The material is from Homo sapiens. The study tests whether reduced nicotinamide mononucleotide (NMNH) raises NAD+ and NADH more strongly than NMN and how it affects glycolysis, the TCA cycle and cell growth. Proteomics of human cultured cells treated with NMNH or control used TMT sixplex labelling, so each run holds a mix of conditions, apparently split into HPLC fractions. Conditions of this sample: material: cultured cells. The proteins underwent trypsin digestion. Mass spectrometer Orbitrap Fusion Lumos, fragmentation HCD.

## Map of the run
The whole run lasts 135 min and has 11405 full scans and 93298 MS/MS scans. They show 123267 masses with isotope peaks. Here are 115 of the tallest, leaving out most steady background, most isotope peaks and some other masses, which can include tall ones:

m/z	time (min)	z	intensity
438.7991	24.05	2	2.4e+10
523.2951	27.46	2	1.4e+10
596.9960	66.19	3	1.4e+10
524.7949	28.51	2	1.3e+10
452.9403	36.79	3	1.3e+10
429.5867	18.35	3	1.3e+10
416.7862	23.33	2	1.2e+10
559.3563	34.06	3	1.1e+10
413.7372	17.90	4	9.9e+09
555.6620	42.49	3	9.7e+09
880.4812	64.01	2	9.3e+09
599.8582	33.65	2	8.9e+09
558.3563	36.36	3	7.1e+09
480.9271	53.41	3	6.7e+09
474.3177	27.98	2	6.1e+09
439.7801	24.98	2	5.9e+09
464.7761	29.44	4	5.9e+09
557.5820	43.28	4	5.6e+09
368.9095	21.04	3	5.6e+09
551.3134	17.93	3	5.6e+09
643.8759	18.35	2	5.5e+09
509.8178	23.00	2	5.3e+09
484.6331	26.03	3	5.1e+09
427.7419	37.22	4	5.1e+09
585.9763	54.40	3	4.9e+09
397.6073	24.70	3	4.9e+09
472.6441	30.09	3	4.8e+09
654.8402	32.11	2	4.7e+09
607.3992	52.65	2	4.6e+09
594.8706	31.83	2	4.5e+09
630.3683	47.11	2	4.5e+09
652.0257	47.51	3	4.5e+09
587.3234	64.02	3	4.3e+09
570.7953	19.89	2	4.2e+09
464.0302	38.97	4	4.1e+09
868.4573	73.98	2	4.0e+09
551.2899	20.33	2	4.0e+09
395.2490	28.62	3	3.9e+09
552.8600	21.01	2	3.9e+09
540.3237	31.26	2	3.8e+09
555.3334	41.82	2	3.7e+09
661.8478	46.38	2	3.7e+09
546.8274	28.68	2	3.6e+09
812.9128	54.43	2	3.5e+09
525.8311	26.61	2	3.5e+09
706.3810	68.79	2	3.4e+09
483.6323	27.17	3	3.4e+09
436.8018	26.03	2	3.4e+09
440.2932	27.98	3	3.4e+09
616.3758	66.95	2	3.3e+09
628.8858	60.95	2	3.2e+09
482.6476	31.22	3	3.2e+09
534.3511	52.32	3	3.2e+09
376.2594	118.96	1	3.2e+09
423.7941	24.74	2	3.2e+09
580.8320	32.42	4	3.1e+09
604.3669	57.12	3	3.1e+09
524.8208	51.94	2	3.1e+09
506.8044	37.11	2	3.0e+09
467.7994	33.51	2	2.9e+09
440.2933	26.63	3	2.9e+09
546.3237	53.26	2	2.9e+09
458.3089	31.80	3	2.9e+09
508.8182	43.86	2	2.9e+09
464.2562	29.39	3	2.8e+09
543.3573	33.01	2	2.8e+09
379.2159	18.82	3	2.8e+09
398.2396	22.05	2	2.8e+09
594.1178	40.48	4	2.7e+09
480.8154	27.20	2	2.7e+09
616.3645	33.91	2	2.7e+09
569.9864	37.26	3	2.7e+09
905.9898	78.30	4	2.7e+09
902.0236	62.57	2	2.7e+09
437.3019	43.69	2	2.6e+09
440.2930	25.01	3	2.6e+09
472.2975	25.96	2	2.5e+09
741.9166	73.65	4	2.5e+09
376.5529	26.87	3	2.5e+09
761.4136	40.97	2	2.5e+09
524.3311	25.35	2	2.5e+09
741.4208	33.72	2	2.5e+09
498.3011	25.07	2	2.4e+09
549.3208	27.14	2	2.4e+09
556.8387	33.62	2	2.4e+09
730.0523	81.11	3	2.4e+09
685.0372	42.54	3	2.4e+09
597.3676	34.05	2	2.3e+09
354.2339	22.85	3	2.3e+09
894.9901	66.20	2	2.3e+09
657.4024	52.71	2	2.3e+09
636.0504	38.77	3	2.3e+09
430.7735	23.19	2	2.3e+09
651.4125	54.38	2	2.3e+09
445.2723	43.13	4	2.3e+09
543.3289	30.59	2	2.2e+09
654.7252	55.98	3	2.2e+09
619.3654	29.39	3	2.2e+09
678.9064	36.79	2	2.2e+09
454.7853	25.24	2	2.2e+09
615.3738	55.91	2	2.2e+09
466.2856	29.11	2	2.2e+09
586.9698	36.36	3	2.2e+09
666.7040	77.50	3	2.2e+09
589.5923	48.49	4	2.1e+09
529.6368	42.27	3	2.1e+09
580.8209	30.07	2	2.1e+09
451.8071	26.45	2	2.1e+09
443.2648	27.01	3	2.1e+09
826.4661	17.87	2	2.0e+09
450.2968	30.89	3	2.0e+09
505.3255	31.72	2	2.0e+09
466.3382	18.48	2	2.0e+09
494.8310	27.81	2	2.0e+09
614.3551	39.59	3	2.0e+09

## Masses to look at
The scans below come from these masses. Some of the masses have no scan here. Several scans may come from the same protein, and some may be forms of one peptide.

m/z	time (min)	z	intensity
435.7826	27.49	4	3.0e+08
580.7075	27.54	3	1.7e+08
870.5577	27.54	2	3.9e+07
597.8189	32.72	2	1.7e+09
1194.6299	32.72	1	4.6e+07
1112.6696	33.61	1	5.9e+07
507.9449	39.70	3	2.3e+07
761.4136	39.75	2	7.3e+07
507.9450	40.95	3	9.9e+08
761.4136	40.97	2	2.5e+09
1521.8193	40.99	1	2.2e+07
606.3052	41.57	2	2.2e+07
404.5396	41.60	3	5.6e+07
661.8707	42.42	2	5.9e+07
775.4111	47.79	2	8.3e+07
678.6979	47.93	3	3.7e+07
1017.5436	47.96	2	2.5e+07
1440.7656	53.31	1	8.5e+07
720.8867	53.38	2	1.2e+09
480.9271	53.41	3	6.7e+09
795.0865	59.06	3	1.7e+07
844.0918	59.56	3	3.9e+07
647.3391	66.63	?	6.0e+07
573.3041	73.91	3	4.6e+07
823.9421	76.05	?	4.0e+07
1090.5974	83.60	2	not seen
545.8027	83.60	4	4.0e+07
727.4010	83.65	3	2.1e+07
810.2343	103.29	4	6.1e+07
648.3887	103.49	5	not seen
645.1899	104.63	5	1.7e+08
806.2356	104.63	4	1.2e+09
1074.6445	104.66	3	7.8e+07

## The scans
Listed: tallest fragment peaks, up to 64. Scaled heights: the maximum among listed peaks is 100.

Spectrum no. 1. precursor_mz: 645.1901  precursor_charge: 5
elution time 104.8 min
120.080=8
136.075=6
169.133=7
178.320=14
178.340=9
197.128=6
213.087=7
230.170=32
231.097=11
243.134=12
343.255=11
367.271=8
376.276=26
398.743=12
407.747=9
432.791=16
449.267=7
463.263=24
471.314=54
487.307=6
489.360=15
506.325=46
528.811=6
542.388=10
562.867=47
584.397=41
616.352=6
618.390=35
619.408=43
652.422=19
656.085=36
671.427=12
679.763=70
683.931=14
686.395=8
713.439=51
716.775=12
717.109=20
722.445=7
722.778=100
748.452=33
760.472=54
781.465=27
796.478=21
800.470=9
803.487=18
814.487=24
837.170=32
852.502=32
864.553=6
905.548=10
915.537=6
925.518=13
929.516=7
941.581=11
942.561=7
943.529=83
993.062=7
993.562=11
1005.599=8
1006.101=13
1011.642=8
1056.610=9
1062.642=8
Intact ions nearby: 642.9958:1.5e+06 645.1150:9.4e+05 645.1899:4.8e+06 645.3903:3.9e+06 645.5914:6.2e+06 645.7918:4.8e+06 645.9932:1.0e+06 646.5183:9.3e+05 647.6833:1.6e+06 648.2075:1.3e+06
Ions assigned: Imm-F (120.080); int ET-18 (213.087); whole tag (230.170); int ET (231.097); int LE (243.134); b1 (343.255); y2^2+ (367.271); y1 (376.276); y3^2+ (432.791); b2 (471.314); int K(+229.16)E (487.307); y4^2+ (506.325); int ALK(+229.16) (542.388); y5^2+ (562.867); b3 (584.397); int K(+229.16)EE (616.352); y9^3+ (618.390); y6^2+ (619.408); y10^3+ (656.085); int EALK(+229.16) (671.427); y11^3+ (679.763); y7^2+ (683.931); b4 (713.439); y12^3+ (722.778); y8^2+ (748.452); y13^3+ (760.472); b5-18 (796.478); y14^3+ (803.487); b5 (814.487); y15^3+ (837.170); a6 (915.537); b6-18 (925.518); b6 (943.529); b13^2+ (993.062); b13^2+ isotope (993.562); y4 (1011.642); b7 (1056.610)
Rank 1: (+229.16)-LQLETEIEALK(+229.16)EELLFMK(+229.16)K(+229.16) [99%]
Protein: Keratin, type I cytoskeletal 18 (KRT18, P05783) (or a close relative)

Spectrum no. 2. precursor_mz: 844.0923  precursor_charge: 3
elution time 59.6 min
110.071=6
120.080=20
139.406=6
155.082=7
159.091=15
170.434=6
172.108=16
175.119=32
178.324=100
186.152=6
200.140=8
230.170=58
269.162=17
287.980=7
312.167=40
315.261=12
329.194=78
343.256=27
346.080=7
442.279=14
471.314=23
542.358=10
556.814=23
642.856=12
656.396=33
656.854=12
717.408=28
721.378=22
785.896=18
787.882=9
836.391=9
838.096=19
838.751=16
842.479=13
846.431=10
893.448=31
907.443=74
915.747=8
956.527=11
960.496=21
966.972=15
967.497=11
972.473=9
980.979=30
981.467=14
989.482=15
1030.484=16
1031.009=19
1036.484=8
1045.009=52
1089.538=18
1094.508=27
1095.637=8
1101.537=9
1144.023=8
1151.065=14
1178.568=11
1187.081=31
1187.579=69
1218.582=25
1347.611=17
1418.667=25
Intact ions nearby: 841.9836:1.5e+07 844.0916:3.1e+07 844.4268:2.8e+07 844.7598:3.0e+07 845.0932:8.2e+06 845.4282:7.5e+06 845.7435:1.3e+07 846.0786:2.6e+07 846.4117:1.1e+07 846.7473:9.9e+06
Ions assigned: Imm-F (120.080); int PG (155.082); Imm-W (159.091); y1 (175.119); whole tag (230.170); y3-17 (312.167); a1 (315.261); y3 (329.194); b1 (343.256); y4 (442.279); b2 (471.314); b3 (542.358); b7^2+ (556.814); b4 (656.396); b9^2+ (656.854); y6 (717.408); b10^2+ (721.378); b11^2+ (785.896); y13^2+ (787.882); y14-17^2+ (836.391); parent-18^3+ (838.096); b5 (842.479); b13^2+ (907.443); b6 (956.527); y8 (960.496); b14-17^2+ (972.473); b14^2+ (980.979); y17^2+ (1030.484); b15-17^2+ (1036.484); b15^2+ (1045.009); y9 (1089.538); y18^2+ (1094.508); b16^2+ (1101.537); b18^2+ (1178.568); y10 (1218.582); y11 (1347.611); y12 (1418.667)
Rank 1: (+229.16)-LQANWNRAEEENEFQIPGR [99%]
Protein: Spartin (SPART, Q8N0X7)

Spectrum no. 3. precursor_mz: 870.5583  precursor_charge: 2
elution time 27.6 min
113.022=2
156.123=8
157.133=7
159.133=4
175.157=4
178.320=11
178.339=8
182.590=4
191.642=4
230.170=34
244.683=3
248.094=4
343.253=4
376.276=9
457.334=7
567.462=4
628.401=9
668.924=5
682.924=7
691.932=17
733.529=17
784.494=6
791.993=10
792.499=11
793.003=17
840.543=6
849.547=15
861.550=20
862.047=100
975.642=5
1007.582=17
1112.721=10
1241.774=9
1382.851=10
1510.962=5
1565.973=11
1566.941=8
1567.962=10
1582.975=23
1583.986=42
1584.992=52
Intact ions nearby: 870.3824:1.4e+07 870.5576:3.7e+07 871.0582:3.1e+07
Ions assigned: whole tag (230.170); b1 (343.253); y1 (376.276); b3 (628.401); b7^2+ (682.924); y2 (733.529); parent-18^2+ (861.550); parent-17^2+ (862.047); y4 (975.642); b6 (1007.582); y5 (1112.721); y6 (1241.774)
Rank 1: (+229.16)-IREHLEK(+229.16)K(+229.16) [99%]
Protein: Keratin, type I cytoskeletal 18 (KRT18, P05783) (or a close relative)

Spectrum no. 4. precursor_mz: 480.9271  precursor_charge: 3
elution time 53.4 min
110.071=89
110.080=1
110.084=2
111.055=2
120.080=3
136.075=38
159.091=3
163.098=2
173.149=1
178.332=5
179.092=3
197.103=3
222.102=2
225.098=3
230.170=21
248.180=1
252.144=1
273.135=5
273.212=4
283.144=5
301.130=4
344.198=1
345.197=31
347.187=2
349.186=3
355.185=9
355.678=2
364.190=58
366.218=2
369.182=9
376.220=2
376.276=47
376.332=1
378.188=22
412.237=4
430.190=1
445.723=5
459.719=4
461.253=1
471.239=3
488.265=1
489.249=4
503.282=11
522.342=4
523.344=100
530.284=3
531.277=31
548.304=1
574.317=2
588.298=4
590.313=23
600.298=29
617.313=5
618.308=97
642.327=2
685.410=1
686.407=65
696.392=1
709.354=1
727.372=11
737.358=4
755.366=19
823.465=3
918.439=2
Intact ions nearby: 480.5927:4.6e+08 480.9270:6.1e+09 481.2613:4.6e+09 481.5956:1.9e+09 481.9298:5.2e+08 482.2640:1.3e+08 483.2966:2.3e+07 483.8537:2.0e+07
Ions assigned: Imm-H (110.071); Imm-F (120.080); Imm-Y (136.075); Imm-W (159.091); int SH-28 (197.103); int SH (225.098); whole tag (230.170); int HY-28 (273.135); int HY (301.130); b1 (345.197); b4-18^2+ (369.182); y1 (376.276); b4^2+ (378.188); y4^2+ (412.237); b5^2+ (459.719); a2 (503.282); y2 (523.344); b2 (531.277); a3 (590.313); b3-18 (600.298); b3 (618.308); y3 (686.407); a4 (727.372); b4-18 (737.358); b4 (755.366); y4 (823.465); b5 (918.439)
Rank 1: (+229.16)-DWSHYFK(+229.16) [99%]
Protein: Keratin, type I cytoskeletal 18 (KRT18, P05783) (or a close relative)

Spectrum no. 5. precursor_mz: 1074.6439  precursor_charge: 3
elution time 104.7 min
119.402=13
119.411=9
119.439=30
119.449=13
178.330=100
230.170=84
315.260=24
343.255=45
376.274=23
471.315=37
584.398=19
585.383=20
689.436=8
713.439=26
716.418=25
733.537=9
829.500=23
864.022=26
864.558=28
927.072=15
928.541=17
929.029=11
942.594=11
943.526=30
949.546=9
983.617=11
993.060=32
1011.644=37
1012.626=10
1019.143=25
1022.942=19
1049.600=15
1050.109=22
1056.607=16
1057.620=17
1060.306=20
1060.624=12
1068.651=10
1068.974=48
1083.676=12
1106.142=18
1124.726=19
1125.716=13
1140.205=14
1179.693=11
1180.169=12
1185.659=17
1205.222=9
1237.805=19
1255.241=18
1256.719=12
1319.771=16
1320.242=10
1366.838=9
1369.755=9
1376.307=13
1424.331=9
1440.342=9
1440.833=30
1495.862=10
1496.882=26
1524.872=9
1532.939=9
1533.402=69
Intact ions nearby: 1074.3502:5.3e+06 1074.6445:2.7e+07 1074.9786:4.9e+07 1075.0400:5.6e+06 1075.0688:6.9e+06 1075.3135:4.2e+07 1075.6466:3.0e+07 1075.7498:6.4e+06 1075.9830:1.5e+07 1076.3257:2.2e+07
Same neutral mass as scan 1, at another charge and at about the same time. Recurring here: scan 1's b2, b3, b4, b6, b7, b13^2+, y1 and y4.
Ions assigned: whole tag (230.170); a1 (315.260); b1 (343.255); y1 (376.274); b2 (471.315); b3 (584.398); b4 (713.439); y2 (733.537); b11^2+ (864.022); y3 (864.558); y9^2+ (927.072); b12^2+ (928.541); b6 (943.526); y10^2+ (983.617); b13^2+ (993.060); y4 (1011.644); y11^2+ (1019.143); b14^2+ (1049.600); b14^2+ isotope (1050.109); b7 (1056.607); b7 isotope (1057.620); parent-18^3+ (1068.651); parent-17^3+ (1068.974); y12^2+ (1083.676); b15^2+ (1106.142); y5 (1124.726); y13^2+ (1140.205); b16^2+ (1179.693); b8 (1185.659); y6 (1237.805); y15^2+ (1255.241); y16^2+ (1319.771); y7 (1366.838); b10 (1369.755); y17^2+ (1376.307); y18^2+ (1440.342); y18^2+ isotope (1440.833)
Rank 1: (+229.16)-LQLETEIEALK(+229.16)EELLFMK(+229.16)K(+229.16) [99%]
Protein: Keratin, type I cytoskeletal 18 (KRT18, P05783) (or a close relative)

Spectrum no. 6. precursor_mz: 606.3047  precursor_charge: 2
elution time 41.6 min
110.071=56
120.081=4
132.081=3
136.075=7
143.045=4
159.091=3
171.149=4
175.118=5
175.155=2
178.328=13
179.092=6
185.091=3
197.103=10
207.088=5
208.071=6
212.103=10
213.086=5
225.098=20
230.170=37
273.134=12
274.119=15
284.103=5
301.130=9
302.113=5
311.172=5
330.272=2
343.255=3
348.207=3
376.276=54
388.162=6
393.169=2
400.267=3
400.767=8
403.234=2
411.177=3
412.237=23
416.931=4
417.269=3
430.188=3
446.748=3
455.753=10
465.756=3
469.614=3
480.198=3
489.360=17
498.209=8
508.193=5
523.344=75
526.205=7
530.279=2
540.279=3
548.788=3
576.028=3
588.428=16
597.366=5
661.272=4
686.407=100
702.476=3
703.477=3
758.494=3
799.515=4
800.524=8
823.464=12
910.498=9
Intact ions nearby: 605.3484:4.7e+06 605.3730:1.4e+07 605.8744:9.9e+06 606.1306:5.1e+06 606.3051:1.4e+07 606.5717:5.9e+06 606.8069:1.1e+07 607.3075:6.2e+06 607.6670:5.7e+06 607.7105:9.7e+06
Against scan 4, the neutral mass is about 229.16 Da lighter. Shared peaks include that scan's y1, y2, y3, y4 and y4^2+. Shifted by that mass: that scan's b2 to 302.113, b4 to 526.205.
Ions assigned: Imm-H (110.071); Imm-F (120.081); Imm-Y (136.075); Imm-W (159.091); int SH-28 (197.103); int SH-18 (207.088); int SH (225.098); whole tag (230.170); int HY-28 (273.134); a2 (274.119); b2-18 (284.103); int HY (301.130); b2 (302.113); y1 (376.276); int SHY (388.162); int WSH-18 (393.169); int WSH (411.177); y4^2+ (412.237); y5-18^2+ (446.748); y5^2+ (455.753); a4 (498.209); b4-18 (508.193); y2 (523.344); b4 (526.205); y6-17^2+ (540.279); y6^2+ (548.788); y3 (686.407); y4 (823.464); y5 (910.498)
Rank 1: DWSHYFK(+229.16) [99%]
Protein: Keratin, type I cytoskeletal 18 (KRT18, P05783) (or a close relative)

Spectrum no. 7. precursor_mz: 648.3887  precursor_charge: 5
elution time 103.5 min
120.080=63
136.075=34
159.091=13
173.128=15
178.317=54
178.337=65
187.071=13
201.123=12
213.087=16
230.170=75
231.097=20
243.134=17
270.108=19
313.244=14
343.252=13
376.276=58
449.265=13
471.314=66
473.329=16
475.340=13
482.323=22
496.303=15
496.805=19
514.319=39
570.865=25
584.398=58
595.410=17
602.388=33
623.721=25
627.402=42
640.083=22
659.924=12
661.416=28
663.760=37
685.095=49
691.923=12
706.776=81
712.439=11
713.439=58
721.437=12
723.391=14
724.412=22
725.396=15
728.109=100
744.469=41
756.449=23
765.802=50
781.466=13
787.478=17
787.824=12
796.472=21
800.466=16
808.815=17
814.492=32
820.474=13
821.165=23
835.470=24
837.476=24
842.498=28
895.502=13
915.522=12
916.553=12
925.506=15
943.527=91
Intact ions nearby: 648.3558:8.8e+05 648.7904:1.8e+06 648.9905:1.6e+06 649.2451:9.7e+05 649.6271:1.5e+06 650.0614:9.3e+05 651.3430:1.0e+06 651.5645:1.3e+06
Against scan 1, this peptide measures about 15.99 Da heavier. Recurring here: that scan's b1, b2, b3, b4, b5, b6 and y1. Shifted by that mass, divided by the ion's charge: that scan's y4^2+ to 514.319, y5^2+ to 570.865, y6^2+ to 627.402, y7^2+ to 691.923, y8^2+ to 756.449.
Ions assigned: Imm-F (120.080); int ET-18 (213.087); whole tag (230.170); int ET (231.097); int LE (243.134); b1 (343.252); y1 (376.276); b2 (471.314); y4-64^2+ (482.323); y4^2+ (514.319); y5^2+ (570.865); b3 (584.398); y6-64^2+ (595.410); y9^3+ (623.721); y6^2+ (627.402); y7-64^2+ (659.924); y10^3+ (661.416); y11^3+ (685.095); y7^2+ (691.923); b4 (713.439); y12^3+ (728.109); y8^2+ (756.449); y13^3+ (765.802); b5-18 (796.472); y14^3+ (808.815); b5 (814.492); y15^3+ (842.498); b6-18 (925.506); b6 (943.527)
Rank 1: (+229.16)-LQLETEIEALK(+229.16)EELLFM(+15.99)K(+229.16)K(+229.16) [99%]
Protein: Keratin, type I cytoskeletal 18 (KRT18, P05783) (or a close relative)

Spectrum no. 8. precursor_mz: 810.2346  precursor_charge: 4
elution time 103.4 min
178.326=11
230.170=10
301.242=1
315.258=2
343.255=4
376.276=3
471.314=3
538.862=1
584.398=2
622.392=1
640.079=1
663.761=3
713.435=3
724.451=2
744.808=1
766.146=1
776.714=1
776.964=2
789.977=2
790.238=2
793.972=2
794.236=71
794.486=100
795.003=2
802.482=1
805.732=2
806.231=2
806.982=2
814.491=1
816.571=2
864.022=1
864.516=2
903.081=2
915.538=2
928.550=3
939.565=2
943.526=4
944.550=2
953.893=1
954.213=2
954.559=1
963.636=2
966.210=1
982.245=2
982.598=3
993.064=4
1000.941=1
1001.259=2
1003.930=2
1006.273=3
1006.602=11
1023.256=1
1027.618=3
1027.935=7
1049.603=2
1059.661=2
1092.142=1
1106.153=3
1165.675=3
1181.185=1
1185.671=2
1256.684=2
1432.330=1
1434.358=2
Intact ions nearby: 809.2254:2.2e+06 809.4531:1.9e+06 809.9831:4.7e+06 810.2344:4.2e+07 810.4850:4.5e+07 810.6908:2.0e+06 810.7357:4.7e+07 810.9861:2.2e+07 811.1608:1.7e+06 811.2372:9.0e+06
The same neutral mass as scan 7, at another charge and at about the same time. Recurring here: scan 7's b1, b2, b3, b4, b5, b6 and y1.
Ions assigned: whole tag (230.170); a1 (315.258); b1 (343.255); y1 (376.276); b2 (471.314); b3 (584.398); b4 (713.435); parent-64^4+ (794.236); parent-64^4+ isotope (794.486); parent-18^4+ (805.732); b5 (814.491); y3-64 (816.571); b11^2+ (864.022); b11^2+ isotope (864.516); a6 (915.538); b12^2+ (928.550); b6 (943.526); y4-64 (963.636); y10-18^2+ (982.598); b13^2+ (993.064); y4 (1027.618); b14^2+ (1049.603); b15^2+ (1106.153); b8 (1185.671); b9 (1256.684)
Rank 1: (+229.16)-LQLETEIEALK(+229.16)EELLFM(+15.99)K(+229.16)K(+229.16) [90%]
Protein: Keratin, type I cytoskeletal 18 (KRT18, P05783) (or a close relative)

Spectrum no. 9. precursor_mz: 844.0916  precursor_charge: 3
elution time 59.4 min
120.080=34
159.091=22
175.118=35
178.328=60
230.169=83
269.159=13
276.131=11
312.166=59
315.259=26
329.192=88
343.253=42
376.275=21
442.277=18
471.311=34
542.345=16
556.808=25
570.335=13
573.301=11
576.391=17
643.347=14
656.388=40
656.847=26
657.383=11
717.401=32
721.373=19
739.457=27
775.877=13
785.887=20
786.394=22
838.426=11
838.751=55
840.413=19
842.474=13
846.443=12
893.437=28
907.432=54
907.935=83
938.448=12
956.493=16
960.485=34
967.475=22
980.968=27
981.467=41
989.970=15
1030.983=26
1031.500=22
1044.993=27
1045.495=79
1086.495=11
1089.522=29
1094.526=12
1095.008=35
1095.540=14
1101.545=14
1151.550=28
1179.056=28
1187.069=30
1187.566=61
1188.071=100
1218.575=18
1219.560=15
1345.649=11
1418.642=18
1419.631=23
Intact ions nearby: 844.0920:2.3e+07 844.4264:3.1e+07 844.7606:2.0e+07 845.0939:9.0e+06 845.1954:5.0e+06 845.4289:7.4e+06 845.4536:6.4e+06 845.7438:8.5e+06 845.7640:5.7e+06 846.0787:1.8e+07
The same precursor as scan 2 and at about the same time. Shared peaks include that scan's y3, y4, y6, y8, y9, y10, y12 and y18^2+.
Ions assigned: Imm-F (120.080); Imm-W (159.091); y1 (175.118); whole tag (230.169); int FQ (276.131); y3-17 (312.166); a1 (315.259); y3 (329.192); b1 (343.253); y4 (442.277); b2 (471.311); b3 (542.345); b7^2+ (556.808); y5 (570.335); b4 (656.388); b9^2+ (656.847); y6 (717.401); b10^2+ (721.373); b11^2+ (785.887); b11^2+ isotope (786.394); parent-17^3+ (838.426); b5 (842.474); y7 (846.443); b13^2+ (907.432); b13^2+ isotope (907.935); y8 (960.485); b14^2+ (980.968); b14^2+ isotope (981.467); b15^2+ (1044.993); y9 (1089.522); y18^2+ (1094.526); b16^2+ (1101.545); y10 (1218.575); y12 (1418.642)
Rank 1: (+229.16)-LQANWNRAEEENEFQIPGR [99%]
Protein: Spartin (SPART, Q8N0X7)

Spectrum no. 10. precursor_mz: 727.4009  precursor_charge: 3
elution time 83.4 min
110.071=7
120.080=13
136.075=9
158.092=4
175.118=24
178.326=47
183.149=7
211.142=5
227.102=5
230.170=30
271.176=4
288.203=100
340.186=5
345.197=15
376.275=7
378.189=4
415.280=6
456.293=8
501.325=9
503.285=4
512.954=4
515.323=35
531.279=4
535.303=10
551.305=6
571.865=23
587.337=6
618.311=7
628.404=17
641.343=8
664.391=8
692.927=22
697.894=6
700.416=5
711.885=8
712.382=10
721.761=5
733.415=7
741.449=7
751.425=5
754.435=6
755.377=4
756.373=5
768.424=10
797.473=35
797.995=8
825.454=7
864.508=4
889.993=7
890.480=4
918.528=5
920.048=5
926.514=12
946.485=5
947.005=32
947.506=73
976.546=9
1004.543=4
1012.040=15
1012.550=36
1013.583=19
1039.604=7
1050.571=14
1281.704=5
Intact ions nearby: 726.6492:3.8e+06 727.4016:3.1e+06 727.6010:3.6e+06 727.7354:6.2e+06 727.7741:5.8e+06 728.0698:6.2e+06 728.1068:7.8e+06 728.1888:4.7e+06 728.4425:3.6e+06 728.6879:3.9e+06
Against scan 4, this peptide measures about 739.42 Da heavier. Shared peaks include scan 4's b1, b2, b3, b4 and b4^2+.
Ions assigned: Imm-H (110.071); Imm-F (120.080); Imm-Y (136.075); y1-17 (158.092); y1 (175.118); whole tag (230.170); y2-17 (271.176); y2 (288.203); b1 (345.197); b4^2+ (378.189); a2 (503.285); b2 (531.279); b3 (618.311); b7^2+ (711.885); b7^2+ isotope (712.382); b4 (755.377); b8^2+ (768.424); y11^2+ (825.454); b11^2+ (947.005); b11^2+ isotope (947.506)
Rank 1: (+229.16)-DWSHYFK(+229.16)IIEDLR [99%]
Protein: Keratin, type I cytoskeletal 18 (KRT18, P05783) (or a close relative)
Another precursor seems to contribute: (+229.16)-LK(+229.16)EAELLEPLMPAIR (3+, m/z 727.77): y4 (456.293); y5 (587.337); y6 (700.416); y7 (797.473); y8 (926.514); y9 (1039.604)

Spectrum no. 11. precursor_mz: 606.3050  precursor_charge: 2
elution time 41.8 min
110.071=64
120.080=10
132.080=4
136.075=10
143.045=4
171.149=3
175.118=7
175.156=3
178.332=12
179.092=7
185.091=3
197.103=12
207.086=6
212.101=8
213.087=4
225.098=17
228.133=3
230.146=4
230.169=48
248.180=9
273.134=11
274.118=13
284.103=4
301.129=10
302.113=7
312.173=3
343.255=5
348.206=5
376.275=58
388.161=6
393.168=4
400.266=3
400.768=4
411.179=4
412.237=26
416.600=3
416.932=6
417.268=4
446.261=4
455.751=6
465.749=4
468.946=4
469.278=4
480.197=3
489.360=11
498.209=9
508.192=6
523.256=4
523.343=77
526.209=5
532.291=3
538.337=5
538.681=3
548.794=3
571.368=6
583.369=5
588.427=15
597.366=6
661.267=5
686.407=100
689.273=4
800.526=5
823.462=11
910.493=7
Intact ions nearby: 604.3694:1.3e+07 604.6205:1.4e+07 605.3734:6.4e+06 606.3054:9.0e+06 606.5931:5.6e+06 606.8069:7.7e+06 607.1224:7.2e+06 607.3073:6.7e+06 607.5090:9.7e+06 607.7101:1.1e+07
The same precursor as scan 6 and at about the same time. Shared peaks include that scan's y1, y2, y3, y4, y4^2+, y5, y5^2+ and y6^2+.
Ions assigned: Imm-H (110.071); Imm-F (120.080); Imm-Y (136.075); int SH-28 (197.103); int SH-18 (207.086); int SH (225.098); whole tag (230.169); int HY-28 (273.134); a2 (274.118); b2-18 (284.103); int HY (301.129); b2 (302.113); y1 (376.275); int SHY (388.161); int WSH-18 (393.168); int WSH (411.179); y4^2+ (412.237); y5^2+ (455.751); a4 (498.209); b4-18 (508.192); y2 (523.343); b4 (526.209); y6^2+ (548.794); a5 (661.267); y3 (686.407); b5 (689.273); y4 (823.462); y5 (910.493)
Rank 1: DWSHYFK(+229.16) [99%]
Protein: Keratin, type I cytoskeletal 18 (KRT18, P05783) (or a close relative)

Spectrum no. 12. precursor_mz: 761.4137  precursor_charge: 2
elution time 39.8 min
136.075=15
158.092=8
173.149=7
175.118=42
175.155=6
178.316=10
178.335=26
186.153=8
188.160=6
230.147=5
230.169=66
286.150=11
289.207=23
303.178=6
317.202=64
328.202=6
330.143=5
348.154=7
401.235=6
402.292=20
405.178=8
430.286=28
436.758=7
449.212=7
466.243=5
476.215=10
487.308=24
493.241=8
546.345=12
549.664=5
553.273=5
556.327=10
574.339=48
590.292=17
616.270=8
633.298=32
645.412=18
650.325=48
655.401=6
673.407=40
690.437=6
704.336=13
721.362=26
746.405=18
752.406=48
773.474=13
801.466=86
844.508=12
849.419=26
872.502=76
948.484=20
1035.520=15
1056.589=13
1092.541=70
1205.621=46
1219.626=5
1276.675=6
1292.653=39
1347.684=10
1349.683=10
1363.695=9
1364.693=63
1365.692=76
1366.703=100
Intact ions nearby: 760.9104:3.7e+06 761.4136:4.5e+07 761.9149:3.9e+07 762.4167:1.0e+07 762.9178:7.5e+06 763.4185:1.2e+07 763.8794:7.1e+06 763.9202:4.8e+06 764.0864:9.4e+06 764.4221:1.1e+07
Ions assigned: Imm-Y (136.075); y1-17 (158.092); y1 (175.118); whole tag (230.169); y3-17 (286.150); a1 (289.207); y3 (303.178); b1 (317.202); int PSY-18 (330.143); int PSY (348.154); a2 (402.292); int PSYG (405.178); b2 (430.286); y4-17 (449.212); y4 (466.243); int PSYGA (476.215); b3 (487.308); a4 (546.345); y5 (553.273); b4-18 (556.327); b4 (574.339); y6-17 (633.298); a5 (645.412); y6 (650.325); b5-18 (655.401); b5 (673.407); y7-17 (704.336); y7 (721.362); parent-18^2+ (752.406); a6 (773.474); b6 (801.466); a7 (844.508); y8 (849.419); b7 (872.502); y9 (948.484); y10 (1035.520); b9 (1056.589); y11 (1092.541); y12 (1205.621); b11 (1276.675)
Rank 1: (+229.16)-SLGSVQAPSYGAR [99%]
Protein: Keratin, type I cytoskeletal 18 (KRT18, P05783) (or a close relative)

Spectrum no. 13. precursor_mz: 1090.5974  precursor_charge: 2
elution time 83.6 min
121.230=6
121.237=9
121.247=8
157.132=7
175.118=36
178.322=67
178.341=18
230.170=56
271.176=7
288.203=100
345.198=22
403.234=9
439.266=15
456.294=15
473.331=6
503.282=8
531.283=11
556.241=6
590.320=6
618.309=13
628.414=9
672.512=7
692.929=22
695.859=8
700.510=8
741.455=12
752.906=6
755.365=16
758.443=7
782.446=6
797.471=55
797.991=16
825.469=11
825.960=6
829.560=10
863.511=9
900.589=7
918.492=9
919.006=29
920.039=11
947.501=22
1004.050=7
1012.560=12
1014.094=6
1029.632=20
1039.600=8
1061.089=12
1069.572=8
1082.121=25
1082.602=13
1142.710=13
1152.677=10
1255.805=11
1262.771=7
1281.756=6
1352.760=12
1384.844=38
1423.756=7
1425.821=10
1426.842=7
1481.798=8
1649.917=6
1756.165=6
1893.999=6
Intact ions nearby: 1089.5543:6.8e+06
The same neutral mass as scan 10, in a different charge state and at about the same time. Recurring here: scan 10's b1, b2, b3, b4, y1, y2 and y11^2+.
Ions assigned: y1 (175.118); whole tag (230.170); y2-17 (271.176); y2 (288.203); b1 (345.198); y3 (403.234); a2 (503.282); b2 (531.283); a3 (590.320); b3 (618.309); b4 (755.365); y6 (758.443); y11^2+ (825.469); y12^2+ (918.492); y8 (1262.771); y9 (1425.821); y11 (1649.917)
Rank 1: (+229.16)-DWSHYFK(+229.16)IIEDLR [99%]
Protein: Keratin, type I cytoskeletal 18 (KRT18, P05783) (or a close relative)
Another precursor seems to contribute: (+229.16)-LK(+229.16)EAELLEPLMPAIR (2+, m/z 1091.16): y4 (456.294); b2 (700.510); y7 (797.471); b3 (829.560); b4 (900.589); b5 (1029.632); y9 (1039.600); y10 (1152.677); b7 (1255.805); y12 (1352.760); b8 (1384.844); y13 (1481.798)

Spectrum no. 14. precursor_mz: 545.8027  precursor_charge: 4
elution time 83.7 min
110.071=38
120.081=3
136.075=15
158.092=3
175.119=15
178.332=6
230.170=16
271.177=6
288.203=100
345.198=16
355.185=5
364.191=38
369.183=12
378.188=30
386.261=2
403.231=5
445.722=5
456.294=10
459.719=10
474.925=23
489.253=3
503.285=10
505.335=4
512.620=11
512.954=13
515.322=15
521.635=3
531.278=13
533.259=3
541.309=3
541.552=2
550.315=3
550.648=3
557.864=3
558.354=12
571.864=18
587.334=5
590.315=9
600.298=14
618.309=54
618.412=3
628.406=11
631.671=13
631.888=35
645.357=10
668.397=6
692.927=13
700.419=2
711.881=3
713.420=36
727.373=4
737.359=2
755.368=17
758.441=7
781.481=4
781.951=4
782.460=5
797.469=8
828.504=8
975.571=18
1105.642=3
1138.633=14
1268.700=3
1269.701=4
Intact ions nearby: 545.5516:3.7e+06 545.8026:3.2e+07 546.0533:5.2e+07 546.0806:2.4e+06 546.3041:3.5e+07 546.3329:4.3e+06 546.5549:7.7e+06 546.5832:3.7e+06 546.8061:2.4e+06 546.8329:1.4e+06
The same neutral mass as scan 10, in a different charge state and at about the same time. The peaks in common include that scan's b1, b2, b3, b4, b4^2+, b7^2+, y1 and y2.
Ions assigned: Imm-H (110.071); Imm-F (120.081); Imm-Y (136.075); y1-17 (158.092); y1 (175.119); whole tag (230.170); y2-17 (271.177); y2 (288.203); b1 (345.198); b4-18^2+ (369.183); b4^2+ (378.188); y3 (403.231); b5^2+ (459.719); b7^3+ (474.925); a2 (503.285); int FK(+229.16) (505.335); b8^3+ (512.620); b8^3+ isotope (512.954); y10^3+ (521.635); b2 (531.278); b6^2+ (533.259); parent-17^4+ (541.552); b9^3+ (550.315); y11^3+ (550.648); y7^2+ (558.354); a3 (590.315); b3-18 (600.298); b3 (618.309); b11^3+ (631.671); y8^2+ (631.888); y5 (645.357); int YFK(+229.16) (668.397); b7^2+ (711.881); y9^2+ (713.420); a4 (727.373); b4-18 (737.359); b4 (755.368); y6 (758.441); int YFK(+229.16)I (781.481); y10^2+ (781.951)
Rank 1: (+229.16)-DWSHYFK(+229.16)IIEDLR [99%]
Protein: Keratin, type I cytoskeletal 18 (KRT18, P05783) (or a close relative)
Another precursor seems to contribute: (+229.16)-LK(+229.16)EAELLEPLMPAIR (4+, m/z 546.08): y4 (456.294); y5 (587.334); y6 (700.419); y7 (797.469)

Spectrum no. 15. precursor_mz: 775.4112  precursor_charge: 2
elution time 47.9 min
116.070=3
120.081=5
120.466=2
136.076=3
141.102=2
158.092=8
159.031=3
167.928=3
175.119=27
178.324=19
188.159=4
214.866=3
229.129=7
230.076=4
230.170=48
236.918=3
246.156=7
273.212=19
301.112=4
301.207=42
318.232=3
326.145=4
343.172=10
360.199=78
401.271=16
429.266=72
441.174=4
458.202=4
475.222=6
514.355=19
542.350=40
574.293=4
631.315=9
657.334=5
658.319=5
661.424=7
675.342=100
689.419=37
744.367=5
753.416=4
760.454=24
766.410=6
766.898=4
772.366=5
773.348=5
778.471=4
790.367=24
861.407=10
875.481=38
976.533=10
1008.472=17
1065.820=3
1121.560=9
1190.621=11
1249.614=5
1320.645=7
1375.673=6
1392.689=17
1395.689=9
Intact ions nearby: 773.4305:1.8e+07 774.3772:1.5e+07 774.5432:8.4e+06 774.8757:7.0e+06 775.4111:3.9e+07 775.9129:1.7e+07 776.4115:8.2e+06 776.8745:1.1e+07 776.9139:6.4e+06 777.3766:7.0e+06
Ions assigned: Imm-F (120.081); y1-17 (158.092); y1 (175.119); y2-17 (229.129); int DN (230.076); whole tag (230.170); y2 (246.156); a1 (273.212); int DNA (301.112); b1 (301.207); y3-17 (343.172); y3 (360.199); a2 (401.271); b2 (429.266); y4-17 (458.202); y4 (475.222); a3 (514.355); b3 (542.350); y5 (574.293); y6-18 (657.334); y6-17 (658.319); a4 (661.424); y6 (675.342); b4 (689.419); b5 (760.454); parent-18^2+ (766.410); parent-17^2+ (766.898); y7-18 (772.366); y7-17 (773.348); y7 (790.367); y8 (861.407); b6 (875.481); b7 (976.533); y9 (1008.472); y10 (1121.560); b9 (1190.621); y11 (1249.614)
Rank 1: (+229.16)-AQIFAN(+0.98)TVDNAR [99%]
Protein: Keratin, type I cytoskeletal 18 (KRT18, P05783) (or a close relative)

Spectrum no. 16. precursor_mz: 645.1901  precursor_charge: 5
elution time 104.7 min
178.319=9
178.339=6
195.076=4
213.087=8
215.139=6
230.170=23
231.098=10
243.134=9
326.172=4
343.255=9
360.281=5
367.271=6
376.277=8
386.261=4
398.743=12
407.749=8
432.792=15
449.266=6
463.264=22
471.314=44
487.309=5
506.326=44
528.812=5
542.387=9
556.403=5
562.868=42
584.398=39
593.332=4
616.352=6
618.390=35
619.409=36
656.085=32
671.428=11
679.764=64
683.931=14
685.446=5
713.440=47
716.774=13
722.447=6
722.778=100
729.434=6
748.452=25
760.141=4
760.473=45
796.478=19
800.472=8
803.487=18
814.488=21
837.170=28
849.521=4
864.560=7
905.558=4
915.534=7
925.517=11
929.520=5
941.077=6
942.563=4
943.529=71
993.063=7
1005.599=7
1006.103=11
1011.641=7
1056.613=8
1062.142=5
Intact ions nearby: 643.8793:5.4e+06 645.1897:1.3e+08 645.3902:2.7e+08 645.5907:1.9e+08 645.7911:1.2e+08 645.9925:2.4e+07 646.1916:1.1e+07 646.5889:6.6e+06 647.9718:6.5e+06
Same precursor as scan 1 and at about the same time. Recurring here: that scan's y8^2+, y9^3+, y10^3+, y11^3+, y12^3+, y13^3+, y14^3+ and y15^3+.
Ions assigned: int ET-18 (213.087); int LE-28 (215.139); whole tag (230.170); int ET (231.098); int LE (243.134); b1 (343.255); y2^2+ (367.271); y1 (376.277); y3^2+ (432.792); b2 (471.314); int K(+229.16)E (487.309); y4^2+ (506.326); int ALK(+229.16) (542.387); a3 (556.403); y5^2+ (562.868); b3 (584.398); int K(+229.16)EE (616.352); y9^3+ (618.390); y6^2+ (619.409); y10^3+ (656.085); int EALK(+229.16) (671.428); y11^3+ (679.764); y7^2+ (683.931); a4 (685.446); b4 (713.440); y12^3+ (722.778); int LK(+229.16)EE (729.434); y8^2+ (748.452); y13^3+ (760.473); b5-18 (796.478); y14^3+ (803.487); b5 (814.488); y15^3+ (837.170); a6 (915.534); b6-18 (925.517); b6 (943.529); b13^2+ (993.063); y4 (1011.641); b7 (1056.613)
Rank 1: (+229.16)-LQLETEIEALK(+229.16)EELLFMK(+229.16)K(+229.16) [99%]
Protein: Keratin, type I cytoskeletal 18 (KRT18, P05783) (or a close relative)

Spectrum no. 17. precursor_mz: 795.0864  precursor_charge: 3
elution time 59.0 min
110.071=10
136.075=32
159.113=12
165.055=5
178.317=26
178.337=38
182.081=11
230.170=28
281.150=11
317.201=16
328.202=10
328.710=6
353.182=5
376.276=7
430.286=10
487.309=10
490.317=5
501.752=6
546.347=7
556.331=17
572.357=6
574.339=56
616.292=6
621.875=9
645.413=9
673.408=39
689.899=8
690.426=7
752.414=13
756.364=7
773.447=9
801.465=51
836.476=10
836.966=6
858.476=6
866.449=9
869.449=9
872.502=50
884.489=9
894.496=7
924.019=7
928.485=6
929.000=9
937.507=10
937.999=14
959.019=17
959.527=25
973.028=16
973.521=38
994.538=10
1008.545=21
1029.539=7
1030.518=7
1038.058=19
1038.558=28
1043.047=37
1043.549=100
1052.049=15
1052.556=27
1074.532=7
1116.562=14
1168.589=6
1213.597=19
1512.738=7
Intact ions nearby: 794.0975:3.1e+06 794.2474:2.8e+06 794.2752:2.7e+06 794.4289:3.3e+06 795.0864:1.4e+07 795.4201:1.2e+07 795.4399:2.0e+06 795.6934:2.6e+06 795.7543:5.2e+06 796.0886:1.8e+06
Relative to scan 12, this peptide measures about 861.42 Da heavier. Shared peaks include that scan's b1, b2, b3, b4, b5, b6 and b7.
Ions assigned: Imm-Y (136.075); y1 (182.081); whole tag (230.170); y2 (281.150); b1 (317.201); b2 (430.286); b3 (487.309); a4 (546.347); b4-18 (556.331); b4 (574.339); a5 (645.413); b5 (673.408); b13^2+ (752.414); y15^2+ (756.364); b6 (801.465); b7 (872.502); b17-18^2+ (928.485); b17-17^2+ (929.000); b17^2+ (937.507); b18^2+ (973.028); b19^2+ (1008.545); b9-18 (1038.558); b20-18^2+ (1043.047); b20-17^2+ (1043.549); b20^2+ (1052.049); b20^2+ isotope (1052.556)
Rank 1: (+229.16)-SLGSVQAPSYGARPVSSAASVY [99%]
Protein: Keratin, type I cytoskeletal 18 (KRT18, P05783) (or a close relative)

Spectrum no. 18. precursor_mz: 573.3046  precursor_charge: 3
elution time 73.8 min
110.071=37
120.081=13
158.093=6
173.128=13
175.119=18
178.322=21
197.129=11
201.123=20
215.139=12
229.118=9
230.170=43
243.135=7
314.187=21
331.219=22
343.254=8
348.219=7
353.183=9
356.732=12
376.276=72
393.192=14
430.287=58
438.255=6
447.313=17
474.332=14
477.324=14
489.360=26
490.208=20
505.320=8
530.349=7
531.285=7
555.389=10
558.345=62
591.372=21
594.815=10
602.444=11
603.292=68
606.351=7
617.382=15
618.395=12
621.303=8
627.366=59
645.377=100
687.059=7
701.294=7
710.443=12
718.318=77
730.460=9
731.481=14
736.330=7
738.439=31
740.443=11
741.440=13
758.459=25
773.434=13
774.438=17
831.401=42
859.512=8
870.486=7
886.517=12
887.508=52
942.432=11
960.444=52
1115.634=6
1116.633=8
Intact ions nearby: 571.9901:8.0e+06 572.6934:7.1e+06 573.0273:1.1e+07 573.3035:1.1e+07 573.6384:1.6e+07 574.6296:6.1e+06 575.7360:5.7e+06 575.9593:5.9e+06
Ions assigned: -
Rank 1: unknown

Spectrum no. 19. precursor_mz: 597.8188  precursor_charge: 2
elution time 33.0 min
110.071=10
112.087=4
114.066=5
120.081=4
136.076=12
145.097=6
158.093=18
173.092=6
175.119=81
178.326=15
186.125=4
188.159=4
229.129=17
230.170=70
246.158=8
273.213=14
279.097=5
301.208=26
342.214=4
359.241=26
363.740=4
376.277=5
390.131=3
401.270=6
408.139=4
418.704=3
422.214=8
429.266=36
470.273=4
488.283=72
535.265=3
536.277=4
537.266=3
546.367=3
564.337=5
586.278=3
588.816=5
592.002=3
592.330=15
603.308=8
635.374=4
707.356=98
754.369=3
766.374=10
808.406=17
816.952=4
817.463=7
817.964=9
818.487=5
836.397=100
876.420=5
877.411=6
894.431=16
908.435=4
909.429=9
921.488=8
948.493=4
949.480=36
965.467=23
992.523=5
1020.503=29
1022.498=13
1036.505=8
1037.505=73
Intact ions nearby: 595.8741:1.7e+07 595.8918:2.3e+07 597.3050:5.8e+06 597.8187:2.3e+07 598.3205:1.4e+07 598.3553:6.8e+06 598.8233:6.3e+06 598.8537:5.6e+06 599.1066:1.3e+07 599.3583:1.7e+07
Ions assigned: Imm-R-17 (112.087); Imm-Y (136.076); y1-17 (158.093); y1 (175.119); y2-17 (229.129); whole tag (230.170); y2 (246.158); a1 (273.213); int YD (279.097); b1 (301.208); y3-17 (342.214); y3 (359.241); int YDE-18 (390.131); a2 (401.270); int YDE (408.139); b2 (429.266); y4-18 (470.273); y4 (488.283); a3 (564.337); y5-17 (586.278); parent-18^2+ (588.816); b3 (592.330); y5 (603.308); b4 (707.356); y6 (766.374); a5 (808.406); b5 (836.397); y7-18 (876.420); y7-17 (877.411); y7 (894.431); a6 (921.488); b6 (949.480)
Rank 1: (+229.16)-AQYDELAR [99%]
Protein: Keratin, type I cytoskeletal 18 (KRT18, P05783) (or a close relative)

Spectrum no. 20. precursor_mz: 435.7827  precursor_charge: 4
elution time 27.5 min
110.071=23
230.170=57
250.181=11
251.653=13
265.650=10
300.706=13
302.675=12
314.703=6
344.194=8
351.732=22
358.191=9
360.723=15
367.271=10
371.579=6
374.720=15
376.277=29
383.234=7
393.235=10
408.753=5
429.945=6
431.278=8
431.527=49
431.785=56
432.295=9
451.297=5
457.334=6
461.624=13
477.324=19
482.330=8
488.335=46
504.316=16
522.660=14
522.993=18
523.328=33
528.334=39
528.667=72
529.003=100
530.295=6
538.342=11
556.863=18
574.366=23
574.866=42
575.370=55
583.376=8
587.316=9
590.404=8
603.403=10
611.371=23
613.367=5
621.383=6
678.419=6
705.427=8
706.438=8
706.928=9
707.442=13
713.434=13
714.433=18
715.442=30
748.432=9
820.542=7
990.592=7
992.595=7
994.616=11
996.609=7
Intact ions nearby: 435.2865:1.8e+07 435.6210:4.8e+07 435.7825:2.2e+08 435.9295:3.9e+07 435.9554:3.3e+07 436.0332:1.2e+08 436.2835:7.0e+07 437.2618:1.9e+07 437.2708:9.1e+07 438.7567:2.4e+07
Ions assigned: Imm-H (110.071); whole tag (230.170); b2^2+ (250.181); b3^2+ (314.703); y2^2+ (367.271); y5^3+ (371.579); b4-17^2+ (374.720); y1 (376.277); b4^2+ (383.234); parent-18^4+ (431.278); parent-17^4+ (431.527); b2-17 (482.330); y4^2+ (488.335); y5^2+ (556.863); b3-17 (611.371); y6^2+ (621.383); b4-17 (748.432)
Rank 1: (+229.16)-IREHLEK(+229.16)K(+229.16) [99%]
Protein: Keratin, type I cytoskeletal 18 (KRT18, P05783) (or a close relative)

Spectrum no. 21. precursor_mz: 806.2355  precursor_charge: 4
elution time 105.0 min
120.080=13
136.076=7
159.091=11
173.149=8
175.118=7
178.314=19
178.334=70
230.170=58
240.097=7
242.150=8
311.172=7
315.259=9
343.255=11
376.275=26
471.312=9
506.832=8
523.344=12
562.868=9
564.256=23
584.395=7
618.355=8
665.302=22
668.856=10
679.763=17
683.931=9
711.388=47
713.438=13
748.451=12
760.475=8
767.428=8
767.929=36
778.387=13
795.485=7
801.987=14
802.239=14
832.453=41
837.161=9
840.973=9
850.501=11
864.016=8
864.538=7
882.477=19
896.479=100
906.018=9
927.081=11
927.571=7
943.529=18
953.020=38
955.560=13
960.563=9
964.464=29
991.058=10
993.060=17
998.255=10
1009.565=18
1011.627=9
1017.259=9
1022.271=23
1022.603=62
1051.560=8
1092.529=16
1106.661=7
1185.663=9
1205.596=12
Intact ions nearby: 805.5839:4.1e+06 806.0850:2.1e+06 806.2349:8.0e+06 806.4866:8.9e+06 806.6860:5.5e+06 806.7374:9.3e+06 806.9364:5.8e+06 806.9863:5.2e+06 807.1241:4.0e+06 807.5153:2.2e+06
Same neutral mass as scan 1, at another charge and at about the same time. The peaks in common include scan 1's b13^2+, y1, y5^2+, y7^2+, y8^2+, y11^3+, y13^3+ and y15^3+.
Ions assigned: Imm-F (120.080); whole tag (230.170); a1 (315.259); b1 (343.255); y1 (376.275); b2 (471.312); y5^2+ (562.868); b3 (584.395); y11^3+ (679.763); y7^2+ (683.931); b4 (713.438); y8^2+ (748.451); y13^3+ (760.475); parent-17^4+ (801.987); parent-17^4+ isotope (802.239); y15^3+ (837.161); b11^2+ (864.016); y9^2+ (927.081); b6 (943.529); y18^3+ (960.563); b13^2+ (993.060); b8 (1185.663)
Rank 1: (+229.16)-LQLETEIEALK(+229.16)EELLFMK(+229.16)K(+229.16) [99%]
Protein: Keratin, type I cytoskeletal 18 (KRT18, P05783) (or a close relative)

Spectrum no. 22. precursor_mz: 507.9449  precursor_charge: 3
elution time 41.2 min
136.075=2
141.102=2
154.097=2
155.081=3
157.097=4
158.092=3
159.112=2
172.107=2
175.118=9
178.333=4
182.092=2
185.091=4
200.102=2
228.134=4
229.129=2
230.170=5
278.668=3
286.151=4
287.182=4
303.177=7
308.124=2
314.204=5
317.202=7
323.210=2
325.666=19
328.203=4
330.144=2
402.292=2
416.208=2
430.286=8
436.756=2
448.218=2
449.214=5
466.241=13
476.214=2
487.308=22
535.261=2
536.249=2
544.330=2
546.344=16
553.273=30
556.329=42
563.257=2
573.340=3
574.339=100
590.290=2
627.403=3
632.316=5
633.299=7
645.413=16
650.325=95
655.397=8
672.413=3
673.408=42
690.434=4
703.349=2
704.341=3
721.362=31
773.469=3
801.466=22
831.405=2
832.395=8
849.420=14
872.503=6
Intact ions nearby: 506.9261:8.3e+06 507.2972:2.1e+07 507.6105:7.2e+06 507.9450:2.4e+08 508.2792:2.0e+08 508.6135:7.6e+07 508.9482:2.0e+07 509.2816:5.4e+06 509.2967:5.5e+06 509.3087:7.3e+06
Same neutral mass as scan 12, at another charge. Recurring here: that scan's b7, y1, y3, y4, y5, y6, y7 and y8.
Ions assigned: Imm-Y (136.075); int PS-28 (157.097); y1-17 (158.092); int QA-28 (172.107); y1 (175.118); int PS (185.091); int QA (200.102); int VQ (228.134); y2-17 (229.129); whole tag (230.170); y3-17 (286.151); y3 (303.177); int SYG (308.124); b1 (317.202); y6^2+ (325.666); a2 (402.292); y8-18^2+ (416.208); b2 (430.286); y4-17 (449.214); y4 (466.241); int PSYGA (476.214); b3 (487.308); y5-18 (535.261); y5-17 (536.249); a4 (546.344); y5 (553.273); b4-18 (556.329); b4 (574.339); y6-18 (632.316); y6-17 (633.299); a5 (645.413); y6 (650.325); b5-18 (655.397); b5 (673.408); y7-18 (703.349); y7-17 (704.341); y7 (721.362); a6 (773.469); b6 (801.466); y8-18 (831.405); y8-17 (832.395); y8 (849.420); b7 (872.503)
Rank 1: (+229.16)-SLGSVQAPSYGAR [99%]
Protein: Keratin, type I cytoskeletal 18 (KRT18, P05783) (or a close relative)

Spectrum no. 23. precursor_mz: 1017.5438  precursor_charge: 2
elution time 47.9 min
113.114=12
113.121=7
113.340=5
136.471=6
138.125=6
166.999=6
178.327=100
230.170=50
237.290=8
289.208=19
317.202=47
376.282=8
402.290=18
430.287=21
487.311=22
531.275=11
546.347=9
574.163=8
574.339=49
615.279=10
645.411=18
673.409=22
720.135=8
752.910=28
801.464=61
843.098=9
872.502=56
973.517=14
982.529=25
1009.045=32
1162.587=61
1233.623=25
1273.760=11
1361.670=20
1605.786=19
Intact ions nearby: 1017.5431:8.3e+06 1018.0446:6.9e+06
Relative to scan 17, the neutral mass is about 349.16 Da lighter. Recurring here: that scan's b1, b2, b3, b4, b5, b6 and b7.
Ions assigned: whole tag (230.170); a1 (289.208); b1 (317.202); a2 (402.290); b2 (430.287); b3 (487.311); y6 (531.275); a4 (546.347); b4 (574.339); a5 (645.411); b5 (673.409); b6 (801.464); b7 (872.502); y12 (1162.587); y13 (1233.623); y14 (1361.670)
Rank 1: (+229.16)-SLGSVQAPSYGARPVSSAA [90%]
Protein: Keratin, type I cytoskeletal 18 (KRT18, P05783) (or a close relative)

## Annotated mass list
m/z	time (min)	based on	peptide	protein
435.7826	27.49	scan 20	(+229.16)-IREHLEK(+229.16)K(+229.16)	KRT18 (or a close relative)
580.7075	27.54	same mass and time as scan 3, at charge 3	(+229.16)-IREHLEK(+229.16)K(+229.16)	KRT18 (or a close relative)
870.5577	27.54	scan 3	(+229.16)-IREHLEK(+229.16)K(+229.16)	KRT18 (or a close relative)
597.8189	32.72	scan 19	(+229.16)-AQYDELAR	KRT18 (or a close relative)
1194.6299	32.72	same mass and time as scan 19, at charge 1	(+229.16)-AQYDELAR	KRT18 (or a close relative)
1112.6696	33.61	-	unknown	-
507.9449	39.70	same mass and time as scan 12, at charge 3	(+229.16)-SLGSVQAPSYGAR	KRT18 (or a close relative)
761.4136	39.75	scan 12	(+229.16)-SLGSVQAPSYGAR	KRT18 (or a close relative)
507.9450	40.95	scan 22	(+229.16)-SLGSVQAPSYGAR	KRT18 (or a close relative)
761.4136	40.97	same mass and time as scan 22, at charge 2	(+229.16)-SLGSVQAPSYGAR	KRT18 (or a close relative)
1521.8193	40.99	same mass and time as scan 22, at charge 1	(+229.16)-SLGSVQAPSYGAR	KRT18 (or a close relative)
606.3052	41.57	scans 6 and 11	DWSHYFK(+229.16)	KRT18 (or a close relative)
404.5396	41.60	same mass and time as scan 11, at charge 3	DWSHYFK(+229.16)	KRT18 (or a close relative)
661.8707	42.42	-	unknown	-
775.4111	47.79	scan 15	(+229.16)-AQIFAN(+0.98)TVDNAR	KRT18 (or a close relative)
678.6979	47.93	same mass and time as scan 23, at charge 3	(+229.16)-SLGSVQAPSYGARPVSSAA	KRT18 (or a close relative)
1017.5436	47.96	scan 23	(+229.16)-SLGSVQAPSYGARPVSSAA	KRT18 (or a close relative)
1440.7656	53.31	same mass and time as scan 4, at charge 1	(+229.16)-DWSHYFK(+229.16)	KRT18 (or a close relative)
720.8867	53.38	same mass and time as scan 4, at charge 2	(+229.16)-DWSHYFK(+229.16)	KRT18 (or a close relative)
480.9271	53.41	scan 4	(+229.16)-DWSHYFK(+229.16)	KRT18 (or a close relative)
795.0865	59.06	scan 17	(+229.16)-SLGSVQAPSYGARPVSSAASVY	KRT18 (or a close relative)
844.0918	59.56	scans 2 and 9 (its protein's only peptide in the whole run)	(+229.16)-LQANWNRAEEENEFQIPGR	SPART (rests on one peptide)
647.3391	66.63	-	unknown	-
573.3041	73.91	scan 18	unknown	-
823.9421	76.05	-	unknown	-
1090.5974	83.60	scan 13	(+229.16)-DWSHYFK(+229.16)IIEDLR	KRT18 (or a close relative)
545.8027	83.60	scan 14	(+229.16)-DWSHYFK(+229.16)IIEDLR	KRT18 (or a close relative)
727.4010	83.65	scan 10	(+229.16)-DWSHYFK(+229.16)IIEDLR	KRT18 (or a close relative)
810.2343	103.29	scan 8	(+229.16)-LQLETEIEALK(+229.16)EELLFM(+15.99)K(+229.16)K(+229.16)	KRT18 (or a close relative)
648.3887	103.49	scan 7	(+229.16)-LQLETEIEALK(+229.16)EELLFM(+15.99)K(+229.16)K(+229.16)	KRT18 (or a close relative)
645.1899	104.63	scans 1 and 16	(+229.16)-LQLETEIEALK(+229.16)EELLFMK(+229.16)K(+229.16)	KRT18 (or a close relative)
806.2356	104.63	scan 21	(+229.16)-LQLETEIEALK(+229.16)EELLFMK(+229.16)K(+229.16)	KRT18 (or a close relative)
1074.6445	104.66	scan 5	(+229.16)-LQLETEIEALK(+229.16)EELLFMK(+229.16)K(+229.16)	KRT18 (or a close relative)

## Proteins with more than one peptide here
- Scans 1, 3, 4, 5, 6, 7, 8, 10, 11, 12, 13, 14, 15, 16, 17, 19, 20, 21, 22 and 23: 9 peptides of Keratin, type I cytoskeletal 18 (KRT18, P05783). These scans cover residues 15-36, 112-119, 125-149, 197-215 and 254-261 of its 430 residues.